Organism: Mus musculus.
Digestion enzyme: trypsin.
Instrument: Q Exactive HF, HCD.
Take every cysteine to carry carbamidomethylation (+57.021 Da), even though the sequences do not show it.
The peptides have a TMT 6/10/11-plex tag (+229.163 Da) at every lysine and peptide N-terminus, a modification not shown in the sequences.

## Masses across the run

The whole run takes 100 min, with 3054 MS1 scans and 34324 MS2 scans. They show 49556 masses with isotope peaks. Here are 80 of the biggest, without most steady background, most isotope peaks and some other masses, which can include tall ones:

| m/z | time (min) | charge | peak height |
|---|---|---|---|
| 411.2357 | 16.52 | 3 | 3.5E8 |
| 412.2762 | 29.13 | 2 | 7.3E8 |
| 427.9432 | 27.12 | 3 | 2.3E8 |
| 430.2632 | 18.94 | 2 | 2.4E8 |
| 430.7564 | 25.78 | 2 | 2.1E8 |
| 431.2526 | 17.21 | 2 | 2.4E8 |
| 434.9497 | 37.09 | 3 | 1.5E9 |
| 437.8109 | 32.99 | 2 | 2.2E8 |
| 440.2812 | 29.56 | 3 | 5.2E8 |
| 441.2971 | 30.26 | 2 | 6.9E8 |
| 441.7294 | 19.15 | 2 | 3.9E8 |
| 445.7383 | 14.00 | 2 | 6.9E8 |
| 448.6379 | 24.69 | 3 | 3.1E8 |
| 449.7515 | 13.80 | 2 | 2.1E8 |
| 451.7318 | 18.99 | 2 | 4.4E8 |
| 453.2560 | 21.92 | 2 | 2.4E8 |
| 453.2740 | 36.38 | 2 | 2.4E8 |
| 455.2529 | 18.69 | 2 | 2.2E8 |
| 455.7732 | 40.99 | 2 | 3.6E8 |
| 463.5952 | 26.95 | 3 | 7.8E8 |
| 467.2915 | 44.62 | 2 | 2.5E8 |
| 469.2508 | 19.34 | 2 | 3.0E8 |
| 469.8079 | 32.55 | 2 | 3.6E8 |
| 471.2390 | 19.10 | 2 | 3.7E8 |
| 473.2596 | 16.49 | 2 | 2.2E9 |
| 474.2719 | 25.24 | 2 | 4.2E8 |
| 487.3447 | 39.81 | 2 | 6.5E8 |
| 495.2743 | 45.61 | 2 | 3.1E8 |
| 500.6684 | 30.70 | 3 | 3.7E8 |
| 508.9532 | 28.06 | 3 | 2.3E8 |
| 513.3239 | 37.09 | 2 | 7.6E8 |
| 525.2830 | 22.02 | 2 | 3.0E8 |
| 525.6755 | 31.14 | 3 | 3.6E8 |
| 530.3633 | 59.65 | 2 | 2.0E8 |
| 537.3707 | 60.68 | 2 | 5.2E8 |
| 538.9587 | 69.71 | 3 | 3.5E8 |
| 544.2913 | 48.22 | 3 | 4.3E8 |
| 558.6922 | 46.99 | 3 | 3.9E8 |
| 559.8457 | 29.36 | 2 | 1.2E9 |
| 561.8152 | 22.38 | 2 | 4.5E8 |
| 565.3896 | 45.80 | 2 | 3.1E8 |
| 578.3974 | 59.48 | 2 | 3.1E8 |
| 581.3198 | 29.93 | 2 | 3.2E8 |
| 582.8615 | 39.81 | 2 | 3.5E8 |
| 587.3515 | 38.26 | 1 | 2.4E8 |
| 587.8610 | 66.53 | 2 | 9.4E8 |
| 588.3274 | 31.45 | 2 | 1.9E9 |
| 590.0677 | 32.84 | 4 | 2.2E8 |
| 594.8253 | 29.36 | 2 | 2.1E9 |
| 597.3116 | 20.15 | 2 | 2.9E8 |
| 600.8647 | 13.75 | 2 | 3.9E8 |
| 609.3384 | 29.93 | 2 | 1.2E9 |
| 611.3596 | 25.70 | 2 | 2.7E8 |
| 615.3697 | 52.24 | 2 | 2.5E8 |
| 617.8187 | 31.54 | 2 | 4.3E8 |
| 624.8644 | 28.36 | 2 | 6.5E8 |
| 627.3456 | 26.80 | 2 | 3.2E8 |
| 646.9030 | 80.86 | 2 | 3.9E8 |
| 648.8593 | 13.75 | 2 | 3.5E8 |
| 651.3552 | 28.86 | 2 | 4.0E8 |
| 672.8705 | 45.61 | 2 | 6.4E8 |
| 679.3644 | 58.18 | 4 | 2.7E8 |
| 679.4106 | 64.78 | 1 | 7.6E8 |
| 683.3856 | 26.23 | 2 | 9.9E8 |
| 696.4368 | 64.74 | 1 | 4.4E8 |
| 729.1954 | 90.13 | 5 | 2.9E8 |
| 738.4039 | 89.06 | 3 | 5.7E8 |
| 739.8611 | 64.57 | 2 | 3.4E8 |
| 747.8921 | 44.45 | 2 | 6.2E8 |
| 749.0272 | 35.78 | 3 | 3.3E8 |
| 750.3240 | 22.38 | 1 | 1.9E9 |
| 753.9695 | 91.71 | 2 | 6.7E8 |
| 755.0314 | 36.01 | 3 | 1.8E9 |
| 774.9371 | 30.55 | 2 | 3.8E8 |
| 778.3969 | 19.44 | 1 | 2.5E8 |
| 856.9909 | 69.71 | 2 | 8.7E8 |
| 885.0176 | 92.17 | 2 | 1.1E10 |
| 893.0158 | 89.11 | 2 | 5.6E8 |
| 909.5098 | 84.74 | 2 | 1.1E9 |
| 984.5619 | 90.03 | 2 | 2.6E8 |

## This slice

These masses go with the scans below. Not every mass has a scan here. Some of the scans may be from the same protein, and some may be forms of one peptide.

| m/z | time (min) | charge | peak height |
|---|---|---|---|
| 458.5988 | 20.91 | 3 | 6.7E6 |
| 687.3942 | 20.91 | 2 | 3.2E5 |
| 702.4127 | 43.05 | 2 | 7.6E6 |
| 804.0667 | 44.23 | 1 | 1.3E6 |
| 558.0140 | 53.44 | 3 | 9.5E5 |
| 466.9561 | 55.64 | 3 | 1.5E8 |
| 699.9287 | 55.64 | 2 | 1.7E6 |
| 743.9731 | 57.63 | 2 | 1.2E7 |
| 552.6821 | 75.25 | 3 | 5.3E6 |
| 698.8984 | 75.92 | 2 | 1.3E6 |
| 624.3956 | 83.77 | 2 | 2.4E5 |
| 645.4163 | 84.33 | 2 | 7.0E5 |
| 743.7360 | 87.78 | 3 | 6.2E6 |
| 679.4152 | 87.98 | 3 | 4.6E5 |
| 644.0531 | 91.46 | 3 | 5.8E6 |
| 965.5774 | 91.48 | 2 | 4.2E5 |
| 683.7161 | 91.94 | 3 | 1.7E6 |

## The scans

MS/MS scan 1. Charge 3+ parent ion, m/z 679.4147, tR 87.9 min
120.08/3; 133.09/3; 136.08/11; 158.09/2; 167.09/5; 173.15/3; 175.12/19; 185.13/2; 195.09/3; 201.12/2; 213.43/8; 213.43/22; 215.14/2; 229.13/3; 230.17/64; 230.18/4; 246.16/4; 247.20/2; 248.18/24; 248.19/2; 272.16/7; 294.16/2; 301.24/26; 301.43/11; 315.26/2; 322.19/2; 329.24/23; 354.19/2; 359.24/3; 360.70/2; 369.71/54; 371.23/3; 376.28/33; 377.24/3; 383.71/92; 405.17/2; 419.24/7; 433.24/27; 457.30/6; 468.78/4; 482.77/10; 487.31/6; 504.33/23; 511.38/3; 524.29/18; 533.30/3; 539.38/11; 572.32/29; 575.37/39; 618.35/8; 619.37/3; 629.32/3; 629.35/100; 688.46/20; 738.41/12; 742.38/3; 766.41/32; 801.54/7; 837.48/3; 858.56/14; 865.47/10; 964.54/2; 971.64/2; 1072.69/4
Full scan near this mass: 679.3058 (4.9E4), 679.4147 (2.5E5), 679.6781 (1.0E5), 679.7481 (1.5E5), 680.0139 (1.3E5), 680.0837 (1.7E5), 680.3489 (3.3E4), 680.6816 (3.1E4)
Best candidate: LNDGHVVTLGLLAQK
Probability: 0.99
Labelled peaks: 629.35 = b4 | 383.71 = b5(2+) | 230.17 = cleaved tag | 575.37 = y3 | 376.28 = y1 | 766.41 = b5 | 572.32 = b3 | 433.24 = b6(2+) | 504.33 = y2 | 688.46 = y4 | 524.29 = b8-H2O(2+) | 858.56 = y6 | 738.41 = a5 | 865.47 = b6 | 482.77 = b7(2+) | 618.35 = b10(2+) | 801.54 = y5 | 272.16 = int TLG | 487.31 = y2-NH3 | 457.30 = b2 | 167.09 = int GH-CO | 1072.69 = y8 | 533.30 = b8(2+) | 371.23 = int VTLG | 195.09 = int GH | 837.48 = a6 | 201.12 = int VT | 315.26 = a1 | 971.64 = y7 | 294.16 = int GHV | 215.14 = int TL | 964.54 = b7 | 185.13 = int LA

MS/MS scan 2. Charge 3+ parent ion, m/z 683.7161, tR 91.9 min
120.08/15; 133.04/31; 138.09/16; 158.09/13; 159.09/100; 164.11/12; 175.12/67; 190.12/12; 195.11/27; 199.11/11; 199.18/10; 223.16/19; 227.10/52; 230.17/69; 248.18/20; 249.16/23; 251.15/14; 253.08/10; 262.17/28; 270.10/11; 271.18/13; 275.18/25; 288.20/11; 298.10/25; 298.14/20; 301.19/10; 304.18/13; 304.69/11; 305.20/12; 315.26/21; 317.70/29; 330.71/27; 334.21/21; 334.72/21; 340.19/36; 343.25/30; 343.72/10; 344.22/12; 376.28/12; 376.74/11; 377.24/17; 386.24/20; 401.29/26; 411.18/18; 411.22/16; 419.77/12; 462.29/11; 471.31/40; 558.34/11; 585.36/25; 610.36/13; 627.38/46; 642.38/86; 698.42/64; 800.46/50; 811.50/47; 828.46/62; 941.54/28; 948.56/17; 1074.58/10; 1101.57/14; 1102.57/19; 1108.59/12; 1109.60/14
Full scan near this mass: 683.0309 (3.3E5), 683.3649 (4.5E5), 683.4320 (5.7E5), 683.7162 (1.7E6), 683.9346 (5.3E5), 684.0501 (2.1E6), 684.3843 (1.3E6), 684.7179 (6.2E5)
Best candidate: IQNGWLCHLAPEIIR
Probability: 0.99
Labelled peaks: 159.09 = W immonium | 642.38 = b4 | 230.17 = cleaved tag | 175.12 = y1 | 698.42 = y6 | 828.46 = b5 | 227.10 = int PE | 800.46 = a5 | 811.50 = y7 | 627.38 = y5 | 471.31 = b2 | 340.19 = int PEI | 133.04 = C(cam) immonium | 343.25 = b1 | 941.54 = b6 | 401.29 = y3 | 298.10 = int CH | 585.36 = b3 | 315.26 = a1 | 298.14 = int APE | 223.16 = int HL-CO | 1102.57 = b7 13C | 411.18 = int LCH | 948.56 = y8 | 411.22 = int LAPE | 1109.60 = y9 13C | 251.15 = int HL | 1101.57 = b7 | 271.18 = y2-NH3 | 610.36 = y5-NH3 | 158.09 = y1-NH3 | 1108.59 = y9 | 199.11 = int PE-CO | 288.20 = y2 | 270.10 = int CH-CO

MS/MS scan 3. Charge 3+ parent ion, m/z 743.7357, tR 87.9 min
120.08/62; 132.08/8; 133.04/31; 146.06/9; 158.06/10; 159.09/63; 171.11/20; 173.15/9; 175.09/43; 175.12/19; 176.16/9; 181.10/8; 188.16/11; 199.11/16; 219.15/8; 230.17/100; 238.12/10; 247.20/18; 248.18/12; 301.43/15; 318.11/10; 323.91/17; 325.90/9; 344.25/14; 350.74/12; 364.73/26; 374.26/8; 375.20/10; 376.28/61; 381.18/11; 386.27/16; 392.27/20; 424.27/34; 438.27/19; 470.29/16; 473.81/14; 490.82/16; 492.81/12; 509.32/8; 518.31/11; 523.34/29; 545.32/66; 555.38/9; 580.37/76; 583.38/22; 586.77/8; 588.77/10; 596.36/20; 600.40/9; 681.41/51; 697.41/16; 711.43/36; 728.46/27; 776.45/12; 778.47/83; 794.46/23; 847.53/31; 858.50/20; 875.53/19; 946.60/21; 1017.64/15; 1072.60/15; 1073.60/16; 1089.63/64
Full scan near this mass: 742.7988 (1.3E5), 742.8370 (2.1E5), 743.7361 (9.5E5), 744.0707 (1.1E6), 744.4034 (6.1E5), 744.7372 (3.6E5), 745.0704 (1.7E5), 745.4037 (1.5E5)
Best candidate: unidentified

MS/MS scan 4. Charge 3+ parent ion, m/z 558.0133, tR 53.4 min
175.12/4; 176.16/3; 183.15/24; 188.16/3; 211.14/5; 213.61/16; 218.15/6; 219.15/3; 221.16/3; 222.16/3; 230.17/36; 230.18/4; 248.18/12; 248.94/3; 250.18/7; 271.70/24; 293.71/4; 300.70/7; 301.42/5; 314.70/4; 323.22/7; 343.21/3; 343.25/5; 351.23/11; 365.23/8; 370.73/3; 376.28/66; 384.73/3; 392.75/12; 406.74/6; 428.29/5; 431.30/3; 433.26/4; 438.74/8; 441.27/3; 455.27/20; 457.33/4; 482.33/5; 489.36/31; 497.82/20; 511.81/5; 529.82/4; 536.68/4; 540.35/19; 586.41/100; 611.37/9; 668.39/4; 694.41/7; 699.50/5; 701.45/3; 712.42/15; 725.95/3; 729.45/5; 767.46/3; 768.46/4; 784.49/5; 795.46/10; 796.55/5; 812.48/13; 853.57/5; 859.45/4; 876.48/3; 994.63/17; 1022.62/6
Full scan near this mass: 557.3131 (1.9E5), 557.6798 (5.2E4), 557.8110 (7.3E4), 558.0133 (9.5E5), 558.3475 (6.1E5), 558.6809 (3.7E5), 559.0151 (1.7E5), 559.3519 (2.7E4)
Best candidate: LRETM[+15.9949]PLPLK
Probability: 0.99
Labelled peaks: 586.41 = y3 | 376.28 = y1 | 230.17 = cleaved tag | 489.36 = y2 | 183.15 = int PL-CO | 712.42 = b4-NH3 | 812.48 = b5-CH4SO | 611.37 = b3-NH3 | 365.23 = b4(2+) | 438.74 = b5(2+) | 250.18 = b2(2+) | 1022.62 = b7-CH4SO | 211.14 = int PL | 343.25 = b1 | 699.50 = y4 | 796.55 = y5 | 482.33 = b2-NH3 | 729.45 = b4 | 859.45 = b5-NH3 | 314.70 = b3(2+) | 293.71 = y3(2+) | 536.68 = precursor-CH4SO(3+) | 876.48 = b5 | 701.45 = a4

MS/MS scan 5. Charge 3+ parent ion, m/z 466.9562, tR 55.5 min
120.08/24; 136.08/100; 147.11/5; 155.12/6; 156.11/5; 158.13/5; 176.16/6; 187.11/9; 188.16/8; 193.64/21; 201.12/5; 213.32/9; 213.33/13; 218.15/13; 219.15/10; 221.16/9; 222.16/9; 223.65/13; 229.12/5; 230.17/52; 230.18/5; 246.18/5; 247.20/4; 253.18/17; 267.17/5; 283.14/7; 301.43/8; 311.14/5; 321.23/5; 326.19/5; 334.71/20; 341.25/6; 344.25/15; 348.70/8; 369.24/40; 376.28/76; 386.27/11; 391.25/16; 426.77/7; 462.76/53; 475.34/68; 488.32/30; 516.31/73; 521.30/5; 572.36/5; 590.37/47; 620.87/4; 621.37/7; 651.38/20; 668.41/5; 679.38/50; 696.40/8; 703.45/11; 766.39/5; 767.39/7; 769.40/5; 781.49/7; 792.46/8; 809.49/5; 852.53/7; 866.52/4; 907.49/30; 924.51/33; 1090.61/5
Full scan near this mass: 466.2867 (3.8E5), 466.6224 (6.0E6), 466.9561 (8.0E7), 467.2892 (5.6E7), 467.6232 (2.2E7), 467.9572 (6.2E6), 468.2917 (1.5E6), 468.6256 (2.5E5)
Best candidate: RFYLDVK
Probability: 0.99
Labelled peaks: 136.08 = Y immonium | 376.28 = y1 | 516.31 = b2-NH3 | 475.34 = y2 | 462.76 = b5(2+) | 230.17 = cleaved tag | 679.38 = b3-NH3 | 590.37 = y3 | 924.51 = b5 | 907.49 = b5-NH3 | 120.08 = F immonium | 193.64 = b1(2+) | 386.27 = b1 | 703.45 = y4 | 696.40 = b3 | 348.70 = b3(2+) | 792.46 = b4-NH3 | 781.49 = a4 | 283.14 = int FY-CO | 267.17 = b2(2+) | 809.49 = b4 | 668.41 = a3 | 572.36 = y3-H2O | 311.14 = int FY | 229.12 = int LD | 201.12 = int LD-CO | 866.52 = y5

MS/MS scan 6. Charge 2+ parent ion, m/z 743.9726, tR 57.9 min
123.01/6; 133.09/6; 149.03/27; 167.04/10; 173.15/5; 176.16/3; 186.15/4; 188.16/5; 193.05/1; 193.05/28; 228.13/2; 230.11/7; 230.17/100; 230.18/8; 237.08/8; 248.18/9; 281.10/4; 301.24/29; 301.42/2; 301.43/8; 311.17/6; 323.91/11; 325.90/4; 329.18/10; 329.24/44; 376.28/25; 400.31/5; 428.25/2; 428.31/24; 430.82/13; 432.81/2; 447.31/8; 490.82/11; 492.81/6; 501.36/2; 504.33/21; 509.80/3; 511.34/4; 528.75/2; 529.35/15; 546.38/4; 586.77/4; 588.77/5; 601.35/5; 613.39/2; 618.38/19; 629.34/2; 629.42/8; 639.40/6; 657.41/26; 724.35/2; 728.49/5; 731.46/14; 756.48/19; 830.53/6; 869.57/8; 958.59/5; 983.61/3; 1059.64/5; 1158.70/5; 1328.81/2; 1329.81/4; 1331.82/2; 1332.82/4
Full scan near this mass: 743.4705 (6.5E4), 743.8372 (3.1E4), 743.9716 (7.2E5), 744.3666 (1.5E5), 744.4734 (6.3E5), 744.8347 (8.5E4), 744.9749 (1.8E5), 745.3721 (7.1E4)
Best candidate: VVTQVINGAK
Probability: 0.99
Labelled peaks: 230.17 = cleaved tag | 329.24 = b1 | 301.24 = a1 | 657.41 = b4 | 376.28 = y1 | 428.31 = b2 | 504.33 = y3 | 756.48 = b5 | 618.38 = y4 | 529.35 = b3 | 731.46 = y5 | 329.18 = int VTQ | 447.31 = y2 | 629.42 = a4 | 869.57 = b6 | 230.11 = int TQ | 311.17 = int VTQ-H2O | 639.40 = b4-H2O | 830.53 = y6 | 601.35 = y4-NH3 | 1158.70 = y9 | 1059.64 = y8 | 958.59 = y7 | 400.31 = a2 | 728.49 = a5 | 511.34 = b3-H2O | 983.61 = b7 | 428.25 = int VTQV | 228.13 = int QV | 501.36 = a3

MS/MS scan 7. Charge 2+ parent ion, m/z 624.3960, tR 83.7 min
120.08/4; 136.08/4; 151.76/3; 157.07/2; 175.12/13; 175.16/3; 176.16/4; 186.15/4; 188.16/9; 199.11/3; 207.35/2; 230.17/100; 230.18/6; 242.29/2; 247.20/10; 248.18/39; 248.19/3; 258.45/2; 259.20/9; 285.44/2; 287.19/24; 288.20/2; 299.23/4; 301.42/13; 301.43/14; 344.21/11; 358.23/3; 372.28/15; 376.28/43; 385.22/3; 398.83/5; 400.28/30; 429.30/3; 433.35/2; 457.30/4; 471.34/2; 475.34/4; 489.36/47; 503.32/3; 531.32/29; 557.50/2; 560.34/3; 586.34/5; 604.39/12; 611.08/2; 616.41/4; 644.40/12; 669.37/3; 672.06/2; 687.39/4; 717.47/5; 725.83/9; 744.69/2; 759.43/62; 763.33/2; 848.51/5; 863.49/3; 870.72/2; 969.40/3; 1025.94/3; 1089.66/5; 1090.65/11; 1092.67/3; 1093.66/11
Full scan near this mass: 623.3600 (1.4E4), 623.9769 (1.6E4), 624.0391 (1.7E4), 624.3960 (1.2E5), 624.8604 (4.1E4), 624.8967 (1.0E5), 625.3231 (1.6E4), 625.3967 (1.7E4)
Best candidate: GLMLDLK
Probability: 0.99
Labelled peaks: 230.17 = cleaved tag | 759.43 = b5 | 489.36 = y2 | 376.28 = y1 | 400.28 = b2 | 531.32 = b3 | 287.19 = b1 | 372.28 = a2 | 644.40 = b4 | 604.39 = y3 | 259.20 = a1 | 717.47 = y4 | 848.51 = y5 | 616.41 = a4 | 503.32 = a3

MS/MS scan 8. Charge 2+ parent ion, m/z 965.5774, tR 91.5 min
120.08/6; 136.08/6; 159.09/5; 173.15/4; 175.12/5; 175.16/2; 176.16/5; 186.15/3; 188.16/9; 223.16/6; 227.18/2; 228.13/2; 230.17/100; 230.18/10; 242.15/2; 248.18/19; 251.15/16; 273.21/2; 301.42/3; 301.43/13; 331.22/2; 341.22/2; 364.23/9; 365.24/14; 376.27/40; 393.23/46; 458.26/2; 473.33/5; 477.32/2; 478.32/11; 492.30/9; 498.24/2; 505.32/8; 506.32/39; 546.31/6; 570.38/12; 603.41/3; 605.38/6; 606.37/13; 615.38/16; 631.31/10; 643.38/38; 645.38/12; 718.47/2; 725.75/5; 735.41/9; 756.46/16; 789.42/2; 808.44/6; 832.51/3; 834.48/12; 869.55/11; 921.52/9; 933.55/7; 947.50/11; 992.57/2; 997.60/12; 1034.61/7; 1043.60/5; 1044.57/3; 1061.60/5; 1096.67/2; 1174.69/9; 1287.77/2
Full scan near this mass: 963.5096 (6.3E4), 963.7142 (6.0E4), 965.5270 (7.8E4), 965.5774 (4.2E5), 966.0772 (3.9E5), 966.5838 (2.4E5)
Best candidate: YLHLLQVVETEK
Probability: 0.99
Labelled peaks: 230.17 = cleaved tag | 393.23 = b1 | 376.27 = y1 | 506.32 = b2 | 643.38 = b3 | 756.46 = b4 | 615.38 = a3 | 251.15 = int LH | 365.24 = a1 | 606.37 = y3 | 997.60 = b6 | 834.48 = y5 | 869.55 = b5 | 478.32 = a2 | 1174.69 = y8 | 735.41 = y4 | 364.23 = int LHL | 505.32 = y2 | 933.55 = y6 | 136.08 = Y immonium | 223.16 = int LH-CO | 1061.60 = y7 | 1043.60 = y7-H2O | 1044.57 = y7-NH3 | 242.15 = int LQ | 341.22 = int LQV | 228.13 = int QV | 1287.77 = y9 | 227.18 = int LL | 1096.67 = b7 | 477.32 = int LHLL

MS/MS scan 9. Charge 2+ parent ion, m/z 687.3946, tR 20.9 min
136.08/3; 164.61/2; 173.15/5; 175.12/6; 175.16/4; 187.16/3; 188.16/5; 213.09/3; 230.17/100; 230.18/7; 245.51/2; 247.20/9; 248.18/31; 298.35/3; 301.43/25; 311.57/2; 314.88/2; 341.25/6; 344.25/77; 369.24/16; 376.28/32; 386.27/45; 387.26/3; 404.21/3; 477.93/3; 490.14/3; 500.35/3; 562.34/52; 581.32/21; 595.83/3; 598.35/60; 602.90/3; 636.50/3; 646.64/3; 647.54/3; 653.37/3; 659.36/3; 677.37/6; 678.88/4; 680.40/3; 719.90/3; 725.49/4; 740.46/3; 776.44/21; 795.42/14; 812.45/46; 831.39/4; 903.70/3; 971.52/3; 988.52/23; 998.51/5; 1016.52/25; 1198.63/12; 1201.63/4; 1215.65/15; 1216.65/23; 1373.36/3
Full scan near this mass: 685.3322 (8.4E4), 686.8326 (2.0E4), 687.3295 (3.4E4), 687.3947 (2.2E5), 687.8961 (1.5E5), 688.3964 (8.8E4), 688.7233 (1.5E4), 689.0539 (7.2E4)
Best candidate: RPDVDGEK
Probability: 0.99
Labelled peaks: 230.17 = cleaved tag | 598.35 = b3 | 562.34 = y3 | 812.45 = b5 | 386.27 = b1 | 376.28 = y1 | 988.52 = y7 | 581.32 = b3-NH3 | 776.44 = y5 | 795.42 = b5-NH3 | 677.37 = y4 | 998.51 = b7 | 678.88 = precursor-NH3(2+) | 659.36 = y4-H2O | 680.40 = b4-NH3 | 213.09 = int PD

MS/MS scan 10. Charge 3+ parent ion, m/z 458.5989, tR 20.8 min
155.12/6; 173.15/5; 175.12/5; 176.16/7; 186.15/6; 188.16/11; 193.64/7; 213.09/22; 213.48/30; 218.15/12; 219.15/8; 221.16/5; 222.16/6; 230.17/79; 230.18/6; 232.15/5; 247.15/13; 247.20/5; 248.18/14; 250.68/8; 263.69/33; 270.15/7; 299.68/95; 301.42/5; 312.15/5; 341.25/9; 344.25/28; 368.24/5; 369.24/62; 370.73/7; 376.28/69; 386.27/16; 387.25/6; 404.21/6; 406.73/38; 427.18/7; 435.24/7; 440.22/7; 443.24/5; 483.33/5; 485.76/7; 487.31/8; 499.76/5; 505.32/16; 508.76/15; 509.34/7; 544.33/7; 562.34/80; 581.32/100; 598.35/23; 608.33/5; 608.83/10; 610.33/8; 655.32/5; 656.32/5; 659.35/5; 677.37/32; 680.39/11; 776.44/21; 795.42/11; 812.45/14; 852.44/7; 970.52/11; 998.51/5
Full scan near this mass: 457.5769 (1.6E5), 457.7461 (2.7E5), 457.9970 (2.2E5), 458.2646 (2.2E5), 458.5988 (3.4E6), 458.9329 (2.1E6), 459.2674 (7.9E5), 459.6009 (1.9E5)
Same neutral mass as scan 9, at another charge and at about the same time. The peaks in common include scan 9's b1, b3, b5, b7, y1, y3, y4 and y5.
Best candidate: RPDVDGEK
Probability: 0.99
Labelled peaks: 581.32 = b3-NH3 | 299.68 = b3(2+) | 562.34 = y3 | 230.17 = cleaved tag | 376.28 = y1 | 406.73 = b5(2+) | 677.37 = y4 | 598.35 = b3 | 213.09 = int PD | 776.44 = y5 | 386.27 = b1 | 505.32 = y2 | 812.45 = b5 | 795.42 = b5-NH3 | 680.39 = b4-NH3 | 970.52 = a7 | 487.31 = y2-H2O | 435.24 = b6(2+) | 852.44 = b6-NH3 | 544.33 = y3-H2O | 193.64 = b1(2+) | 427.18 = int PDVD | 312.15 = int PDV | 499.76 = b7(2+) | 483.33 = b2 | 659.35 = y4-H2O | 998.51 = b7

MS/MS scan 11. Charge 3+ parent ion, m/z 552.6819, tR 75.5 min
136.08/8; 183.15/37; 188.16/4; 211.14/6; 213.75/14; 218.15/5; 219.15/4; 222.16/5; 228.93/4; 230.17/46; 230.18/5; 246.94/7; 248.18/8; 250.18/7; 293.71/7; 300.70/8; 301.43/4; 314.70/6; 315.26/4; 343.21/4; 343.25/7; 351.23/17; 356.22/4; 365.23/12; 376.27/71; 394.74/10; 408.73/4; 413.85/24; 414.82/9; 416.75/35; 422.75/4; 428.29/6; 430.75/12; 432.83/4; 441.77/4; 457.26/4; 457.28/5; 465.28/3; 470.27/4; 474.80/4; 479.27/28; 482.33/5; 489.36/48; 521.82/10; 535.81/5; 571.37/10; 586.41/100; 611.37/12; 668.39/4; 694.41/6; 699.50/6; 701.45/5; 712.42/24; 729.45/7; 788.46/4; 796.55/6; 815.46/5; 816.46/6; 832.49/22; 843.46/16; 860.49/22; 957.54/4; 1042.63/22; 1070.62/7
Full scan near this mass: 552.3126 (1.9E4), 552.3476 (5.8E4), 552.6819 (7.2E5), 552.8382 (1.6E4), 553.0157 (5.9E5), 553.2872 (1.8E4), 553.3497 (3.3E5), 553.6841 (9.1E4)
Against scan 4, this peptide measures about 15.99 Da lighter. Recurring here: scan 4's b4, b4(2+), y1, y2, y3, y3(2+), y4 and y5. Moved by the same mass, divided by the ion's charge: that scan's b5 to 860.49, b5(2+) to 430.75.
Best candidate: LRETMPLPLK
Probability: 0.99
Labelled peaks: 586.41 = y3 | 376.27 = y1 | 489.36 = y2 | 230.17 = cleaved tag | 183.15 = int PL-CO | 479.27 = b6(2+) | 712.42 = b4-NH3 | 832.49 = a5 | 1042.63 = a7 | 860.49 = b5 | 843.46 = b5-NH3 | 430.75 = b5(2+) | 365.23 = b4(2+) | 611.37 = b3-NH3 | 729.45 = b4 | 1070.62 = b7 | 293.71 = y3(2+) | 250.18 = b2(2+) | 343.25 = b1 | 314.70 = b3(2+) | 796.55 = y5 | 699.50 = y4 | 211.14 = int PL | 701.45 = a4 | 535.81 = b7(2+) | 482.33 = b2-NH3 | 315.26 = a1 | 957.54 = b6 | 356.22 = b4-H2O(2+) | 470.27 = b6-H2O(2+)

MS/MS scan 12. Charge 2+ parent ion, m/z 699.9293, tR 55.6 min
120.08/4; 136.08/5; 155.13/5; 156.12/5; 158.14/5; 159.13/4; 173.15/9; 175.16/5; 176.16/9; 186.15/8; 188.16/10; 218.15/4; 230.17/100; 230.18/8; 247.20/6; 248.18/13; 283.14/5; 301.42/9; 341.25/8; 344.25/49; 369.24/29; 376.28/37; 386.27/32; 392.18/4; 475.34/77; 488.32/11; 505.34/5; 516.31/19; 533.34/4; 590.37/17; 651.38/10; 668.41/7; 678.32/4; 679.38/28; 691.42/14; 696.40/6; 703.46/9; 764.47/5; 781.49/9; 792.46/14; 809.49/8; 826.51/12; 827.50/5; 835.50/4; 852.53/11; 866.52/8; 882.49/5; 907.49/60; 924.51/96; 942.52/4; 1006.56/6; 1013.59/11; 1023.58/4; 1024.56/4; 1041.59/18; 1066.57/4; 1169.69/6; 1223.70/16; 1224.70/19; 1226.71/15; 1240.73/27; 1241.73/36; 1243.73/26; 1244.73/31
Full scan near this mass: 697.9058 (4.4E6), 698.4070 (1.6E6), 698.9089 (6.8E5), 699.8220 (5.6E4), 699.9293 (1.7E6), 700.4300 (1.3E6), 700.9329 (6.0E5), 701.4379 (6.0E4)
The same neutral mass as scan 5, at another charge and at about the same time. The peaks in common include that scan's b3, b4, b5, y1, y2, y3, y4 and y5.
Best candidate: RFYLDVK
Probability: 0.99
Labelled peaks: 230.17 = cleaved tag | 924.51 = b5 | 475.34 = y2 | 907.49 = b5-NH3 | 376.28 = y1 | 386.27 = b1 | 679.38 = b3-NH3 | 516.31 = b2-NH3 | 590.37 = y3 | 691.42 = precursor-NH3(2+) | 792.46 = b4-NH3 | 1013.59 = y6 | 781.49 = a4 | 703.46 = y4 | 809.49 = b4 | 866.52 = y5 | 668.41 = a3 | 1006.56 = b6-NH3 | 696.40 = b3 | 136.08 = Y immonium | 505.34 = a2 | 392.18 = int YLD | 1023.58 = b6 | 533.34 = b2 | 120.08 = F immonium

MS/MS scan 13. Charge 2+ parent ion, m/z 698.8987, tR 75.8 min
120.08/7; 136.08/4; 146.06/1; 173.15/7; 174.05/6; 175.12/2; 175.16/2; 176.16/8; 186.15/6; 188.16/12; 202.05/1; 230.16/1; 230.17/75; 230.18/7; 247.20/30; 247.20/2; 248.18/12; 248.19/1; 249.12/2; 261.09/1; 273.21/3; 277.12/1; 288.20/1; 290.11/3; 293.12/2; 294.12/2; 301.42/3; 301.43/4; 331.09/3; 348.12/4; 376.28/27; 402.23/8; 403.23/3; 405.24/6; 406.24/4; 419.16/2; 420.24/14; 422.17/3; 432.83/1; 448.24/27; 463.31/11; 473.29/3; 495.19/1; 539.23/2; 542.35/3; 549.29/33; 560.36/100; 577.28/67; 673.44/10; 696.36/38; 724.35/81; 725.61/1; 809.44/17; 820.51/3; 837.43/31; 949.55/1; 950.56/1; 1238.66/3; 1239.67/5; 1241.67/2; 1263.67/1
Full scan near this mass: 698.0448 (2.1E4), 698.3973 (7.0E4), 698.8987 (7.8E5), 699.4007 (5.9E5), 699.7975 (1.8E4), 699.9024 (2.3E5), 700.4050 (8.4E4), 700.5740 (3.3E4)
Best candidate: YMEAIPSK
Probability: 0.50
Labelled peaks: 560.36 = y3 | 724.35 = b4 | 230.17 = cleaved tag | 696.36 = a4 | 837.43 = b5 | 376.28 = y1 | 809.44 = a5 | 463.31 = y2 | 673.44 = y4 | 136.08 = Y immonium | 542.35 = y3-H2O

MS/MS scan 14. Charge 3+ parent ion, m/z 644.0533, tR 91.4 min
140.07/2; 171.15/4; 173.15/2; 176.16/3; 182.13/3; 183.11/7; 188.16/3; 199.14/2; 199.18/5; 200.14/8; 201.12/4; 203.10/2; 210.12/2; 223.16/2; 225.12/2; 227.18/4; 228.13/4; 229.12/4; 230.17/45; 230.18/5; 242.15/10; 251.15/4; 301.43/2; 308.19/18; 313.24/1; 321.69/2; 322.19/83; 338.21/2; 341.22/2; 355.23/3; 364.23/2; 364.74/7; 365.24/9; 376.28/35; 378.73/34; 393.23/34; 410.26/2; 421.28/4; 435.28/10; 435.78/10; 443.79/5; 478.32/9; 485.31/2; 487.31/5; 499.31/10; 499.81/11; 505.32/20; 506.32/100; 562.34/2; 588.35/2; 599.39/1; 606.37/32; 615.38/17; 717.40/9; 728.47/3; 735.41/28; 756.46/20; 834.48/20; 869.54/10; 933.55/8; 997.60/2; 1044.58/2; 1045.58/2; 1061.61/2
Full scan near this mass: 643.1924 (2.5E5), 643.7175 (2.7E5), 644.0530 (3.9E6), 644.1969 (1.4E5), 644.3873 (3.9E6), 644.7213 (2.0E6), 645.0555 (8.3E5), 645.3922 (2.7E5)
The same neutral mass as scan 8, in a different charge state and at about the same time. Shared peaks include that scan's b6, y1, y2, y3, y4, y5, y6 and y7.
Best candidate: YLHLLQVVETEK
Probability: 0.99
Labelled peaks: 506.32 = b2 | 322.19 = b3(2+) | 230.17 = cleaved tag | 376.28 = y1 | 378.73 = b4(2+) | 393.23 = b1 | 606.37 = y3 | 735.41 = y4 | 505.32 = y2 | 756.46 = b4 | 834.48 = y5 | 615.38 = a3 | 499.81 = b6(2+) 13C | 499.31 = b6(2+) | 242.15 = int LQ | 869.54 = b5 | 435.78 = b5(2+) 13C | 435.28 = b5(2+) | 365.24 = a1 | 478.32 = a2 | 717.40 = y4-H2O | 933.55 = y6 | 200.14 = int QV-CO | 199.18 = int LL-CO | 487.31 = y2-H2O | 228.13 = int QV | 171.15 = int VV-CO | 227.18 = int LL | 229.12 = int VE | 251.15 = int LH | 201.12 = int VE-CO | 728.47 = a4 | 355.23 = int LLQ | 364.23 = int LHL | 1061.61 = y7 | 341.22 = int LQV | 199.14 = int VV | 588.35 = y3-H2O | 1045.58 = y7-NH3 13C | 997.60 = b6 | 1044.58 = y7-NH3 | 223.16 = int LH-CO

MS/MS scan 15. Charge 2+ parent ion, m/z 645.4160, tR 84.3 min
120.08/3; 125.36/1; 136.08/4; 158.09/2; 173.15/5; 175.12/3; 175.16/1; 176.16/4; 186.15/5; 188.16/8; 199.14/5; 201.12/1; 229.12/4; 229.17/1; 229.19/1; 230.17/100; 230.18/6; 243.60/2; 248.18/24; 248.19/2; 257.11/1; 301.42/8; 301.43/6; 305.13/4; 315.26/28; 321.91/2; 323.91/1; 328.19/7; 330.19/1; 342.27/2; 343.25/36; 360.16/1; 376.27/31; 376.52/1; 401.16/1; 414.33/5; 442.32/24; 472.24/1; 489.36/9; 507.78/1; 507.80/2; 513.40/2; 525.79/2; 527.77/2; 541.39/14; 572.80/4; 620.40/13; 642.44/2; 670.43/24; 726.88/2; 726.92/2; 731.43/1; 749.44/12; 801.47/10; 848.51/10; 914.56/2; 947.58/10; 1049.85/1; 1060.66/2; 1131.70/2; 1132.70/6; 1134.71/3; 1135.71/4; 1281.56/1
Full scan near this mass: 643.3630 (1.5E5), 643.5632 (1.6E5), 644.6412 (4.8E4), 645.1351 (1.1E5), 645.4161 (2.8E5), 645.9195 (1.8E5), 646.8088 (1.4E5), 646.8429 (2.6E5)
Best candidate: IVVEMIK
Probability: 0.99
Labelled peaks: 230.17 = cleaved tag | 343.25 = b1 | 376.27 = y1 | 315.26 = a1 | 670.43 = b4 | 442.32 = b2 | 541.39 = b3 | 620.40 = y3 | 749.44 = y4 | 848.51 = y5 | 801.47 = b5 | 947.58 = y6 | 489.36 = y2 | 328.19 = int VVE | 199.14 = int VV | 414.33 = a2 | 229.12 = int VE | 513.40 = a3 | 642.44 = a4 | 914.56 = b6 | 360.16 = int VEM | 731.43 = y4-H2O | 201.12 = int VE-CO

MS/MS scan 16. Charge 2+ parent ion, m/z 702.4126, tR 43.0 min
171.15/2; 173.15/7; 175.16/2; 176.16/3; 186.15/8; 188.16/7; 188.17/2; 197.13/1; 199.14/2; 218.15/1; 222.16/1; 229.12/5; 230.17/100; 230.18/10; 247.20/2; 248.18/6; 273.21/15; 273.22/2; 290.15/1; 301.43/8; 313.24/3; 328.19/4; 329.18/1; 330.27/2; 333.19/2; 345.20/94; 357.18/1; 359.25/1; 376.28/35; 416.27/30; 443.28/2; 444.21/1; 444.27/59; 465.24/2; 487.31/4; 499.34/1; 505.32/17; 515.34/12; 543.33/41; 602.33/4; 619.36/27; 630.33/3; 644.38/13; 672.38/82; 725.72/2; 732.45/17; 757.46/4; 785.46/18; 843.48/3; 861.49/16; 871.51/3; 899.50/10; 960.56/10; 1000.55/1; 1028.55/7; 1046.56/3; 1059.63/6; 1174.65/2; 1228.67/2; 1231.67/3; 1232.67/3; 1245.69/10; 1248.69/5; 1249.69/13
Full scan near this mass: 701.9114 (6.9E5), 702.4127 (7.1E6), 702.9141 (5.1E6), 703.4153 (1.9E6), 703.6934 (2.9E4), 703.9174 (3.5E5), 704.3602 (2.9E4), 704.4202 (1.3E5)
Best candidate: DVVEINEK
Probability: 0.99
Labelled peaks: 230.17 = cleaved tag | 345.20 = b1 | 672.38 = b4 | 444.27 = b2 | 543.33 = b3 | 376.28 = y1 | 416.27 = a2 | 619.36 = y3 | 785.46 = b5 | 732.45 = y4 | 505.32 = y2 | 861.49 = y5 | 644.38 = a4 | 515.34 = a3 | 960.56 = y6 | 899.50 = b6 | 1028.55 = b7 | 1059.63 = y7 | 229.12 = int VE | 757.46 = a5 | 602.33 = y3-NH3 | 487.31 = y2-H2O | 328.19 = int VVE | 843.48 = y5-H2O | 871.51 = a6 | 199.14 = int VV | 171.15 = int VV-CO | 1000.55 = a7 | 359.25 = y1-NH3 | 357.18 = int EIN

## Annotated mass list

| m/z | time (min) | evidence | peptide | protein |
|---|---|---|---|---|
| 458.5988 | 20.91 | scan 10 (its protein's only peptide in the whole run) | RPDVDGEK | Mrps28 (rests on one peptide) |
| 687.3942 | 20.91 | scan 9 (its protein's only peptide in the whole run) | RPDVDGEK | Mrps28 (rests on one peptide) |
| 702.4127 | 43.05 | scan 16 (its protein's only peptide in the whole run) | DVVEINEK | Cyld (rests on one peptide) |
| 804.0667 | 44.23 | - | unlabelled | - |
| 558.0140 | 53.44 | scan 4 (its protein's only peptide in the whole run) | LRETM[+15.9949]PLPLK | Rgs7bp (rests on one peptide) |
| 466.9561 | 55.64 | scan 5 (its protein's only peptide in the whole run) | RFYLDVK | Pura (or a close relative) (rests on one peptide) |
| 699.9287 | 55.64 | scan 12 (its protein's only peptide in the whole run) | RFYLDVK | Pura (or a close relative) (rests on one peptide) |
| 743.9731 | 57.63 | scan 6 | VVTQVINGAK | Nrxn3 |
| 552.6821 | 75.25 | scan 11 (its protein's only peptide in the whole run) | LRETMPLPLK | Rgs7bp (rests on one peptide) |
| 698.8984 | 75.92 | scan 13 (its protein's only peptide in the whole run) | YMEAIPSK (only a guess) | Predicted gene 5134 (A0AAQ4VMT0), if the peptide is right (rests on one peptide) |
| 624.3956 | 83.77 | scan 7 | GLMLDLK | Nrxn3 |
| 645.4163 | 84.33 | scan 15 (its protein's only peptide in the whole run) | IVVEMIK | Xpo5 (rests on one peptide) |
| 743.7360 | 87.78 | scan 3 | unlabelled | - |
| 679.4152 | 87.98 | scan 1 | LNDGHVVTLGLLAQK | Rasgrf1 |
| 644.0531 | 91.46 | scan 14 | YLHLLQVVETEK | Rasgrf1 |
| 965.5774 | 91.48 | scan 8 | YLHLLQVVETEK | Rasgrf1 |
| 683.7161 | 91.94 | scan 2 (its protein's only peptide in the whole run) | IQNGWLCHLAPEIIR | Ksr2 (rests on one peptide) |

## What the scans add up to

- Scans 1, 8 and 14: 2 peptides of Ras-specific guanine nucleotide-releasing factor 1 (Rasgrf1, P27671). These scans cover residues 7-21 and 144-155 of its 1262 residues.
- Scans 6 and 7: 2 peptides of Neurexin-3 (Nrxn3, Q6P9K9). These scans cover residues 174-180 and 975-984 of its 1571 residues.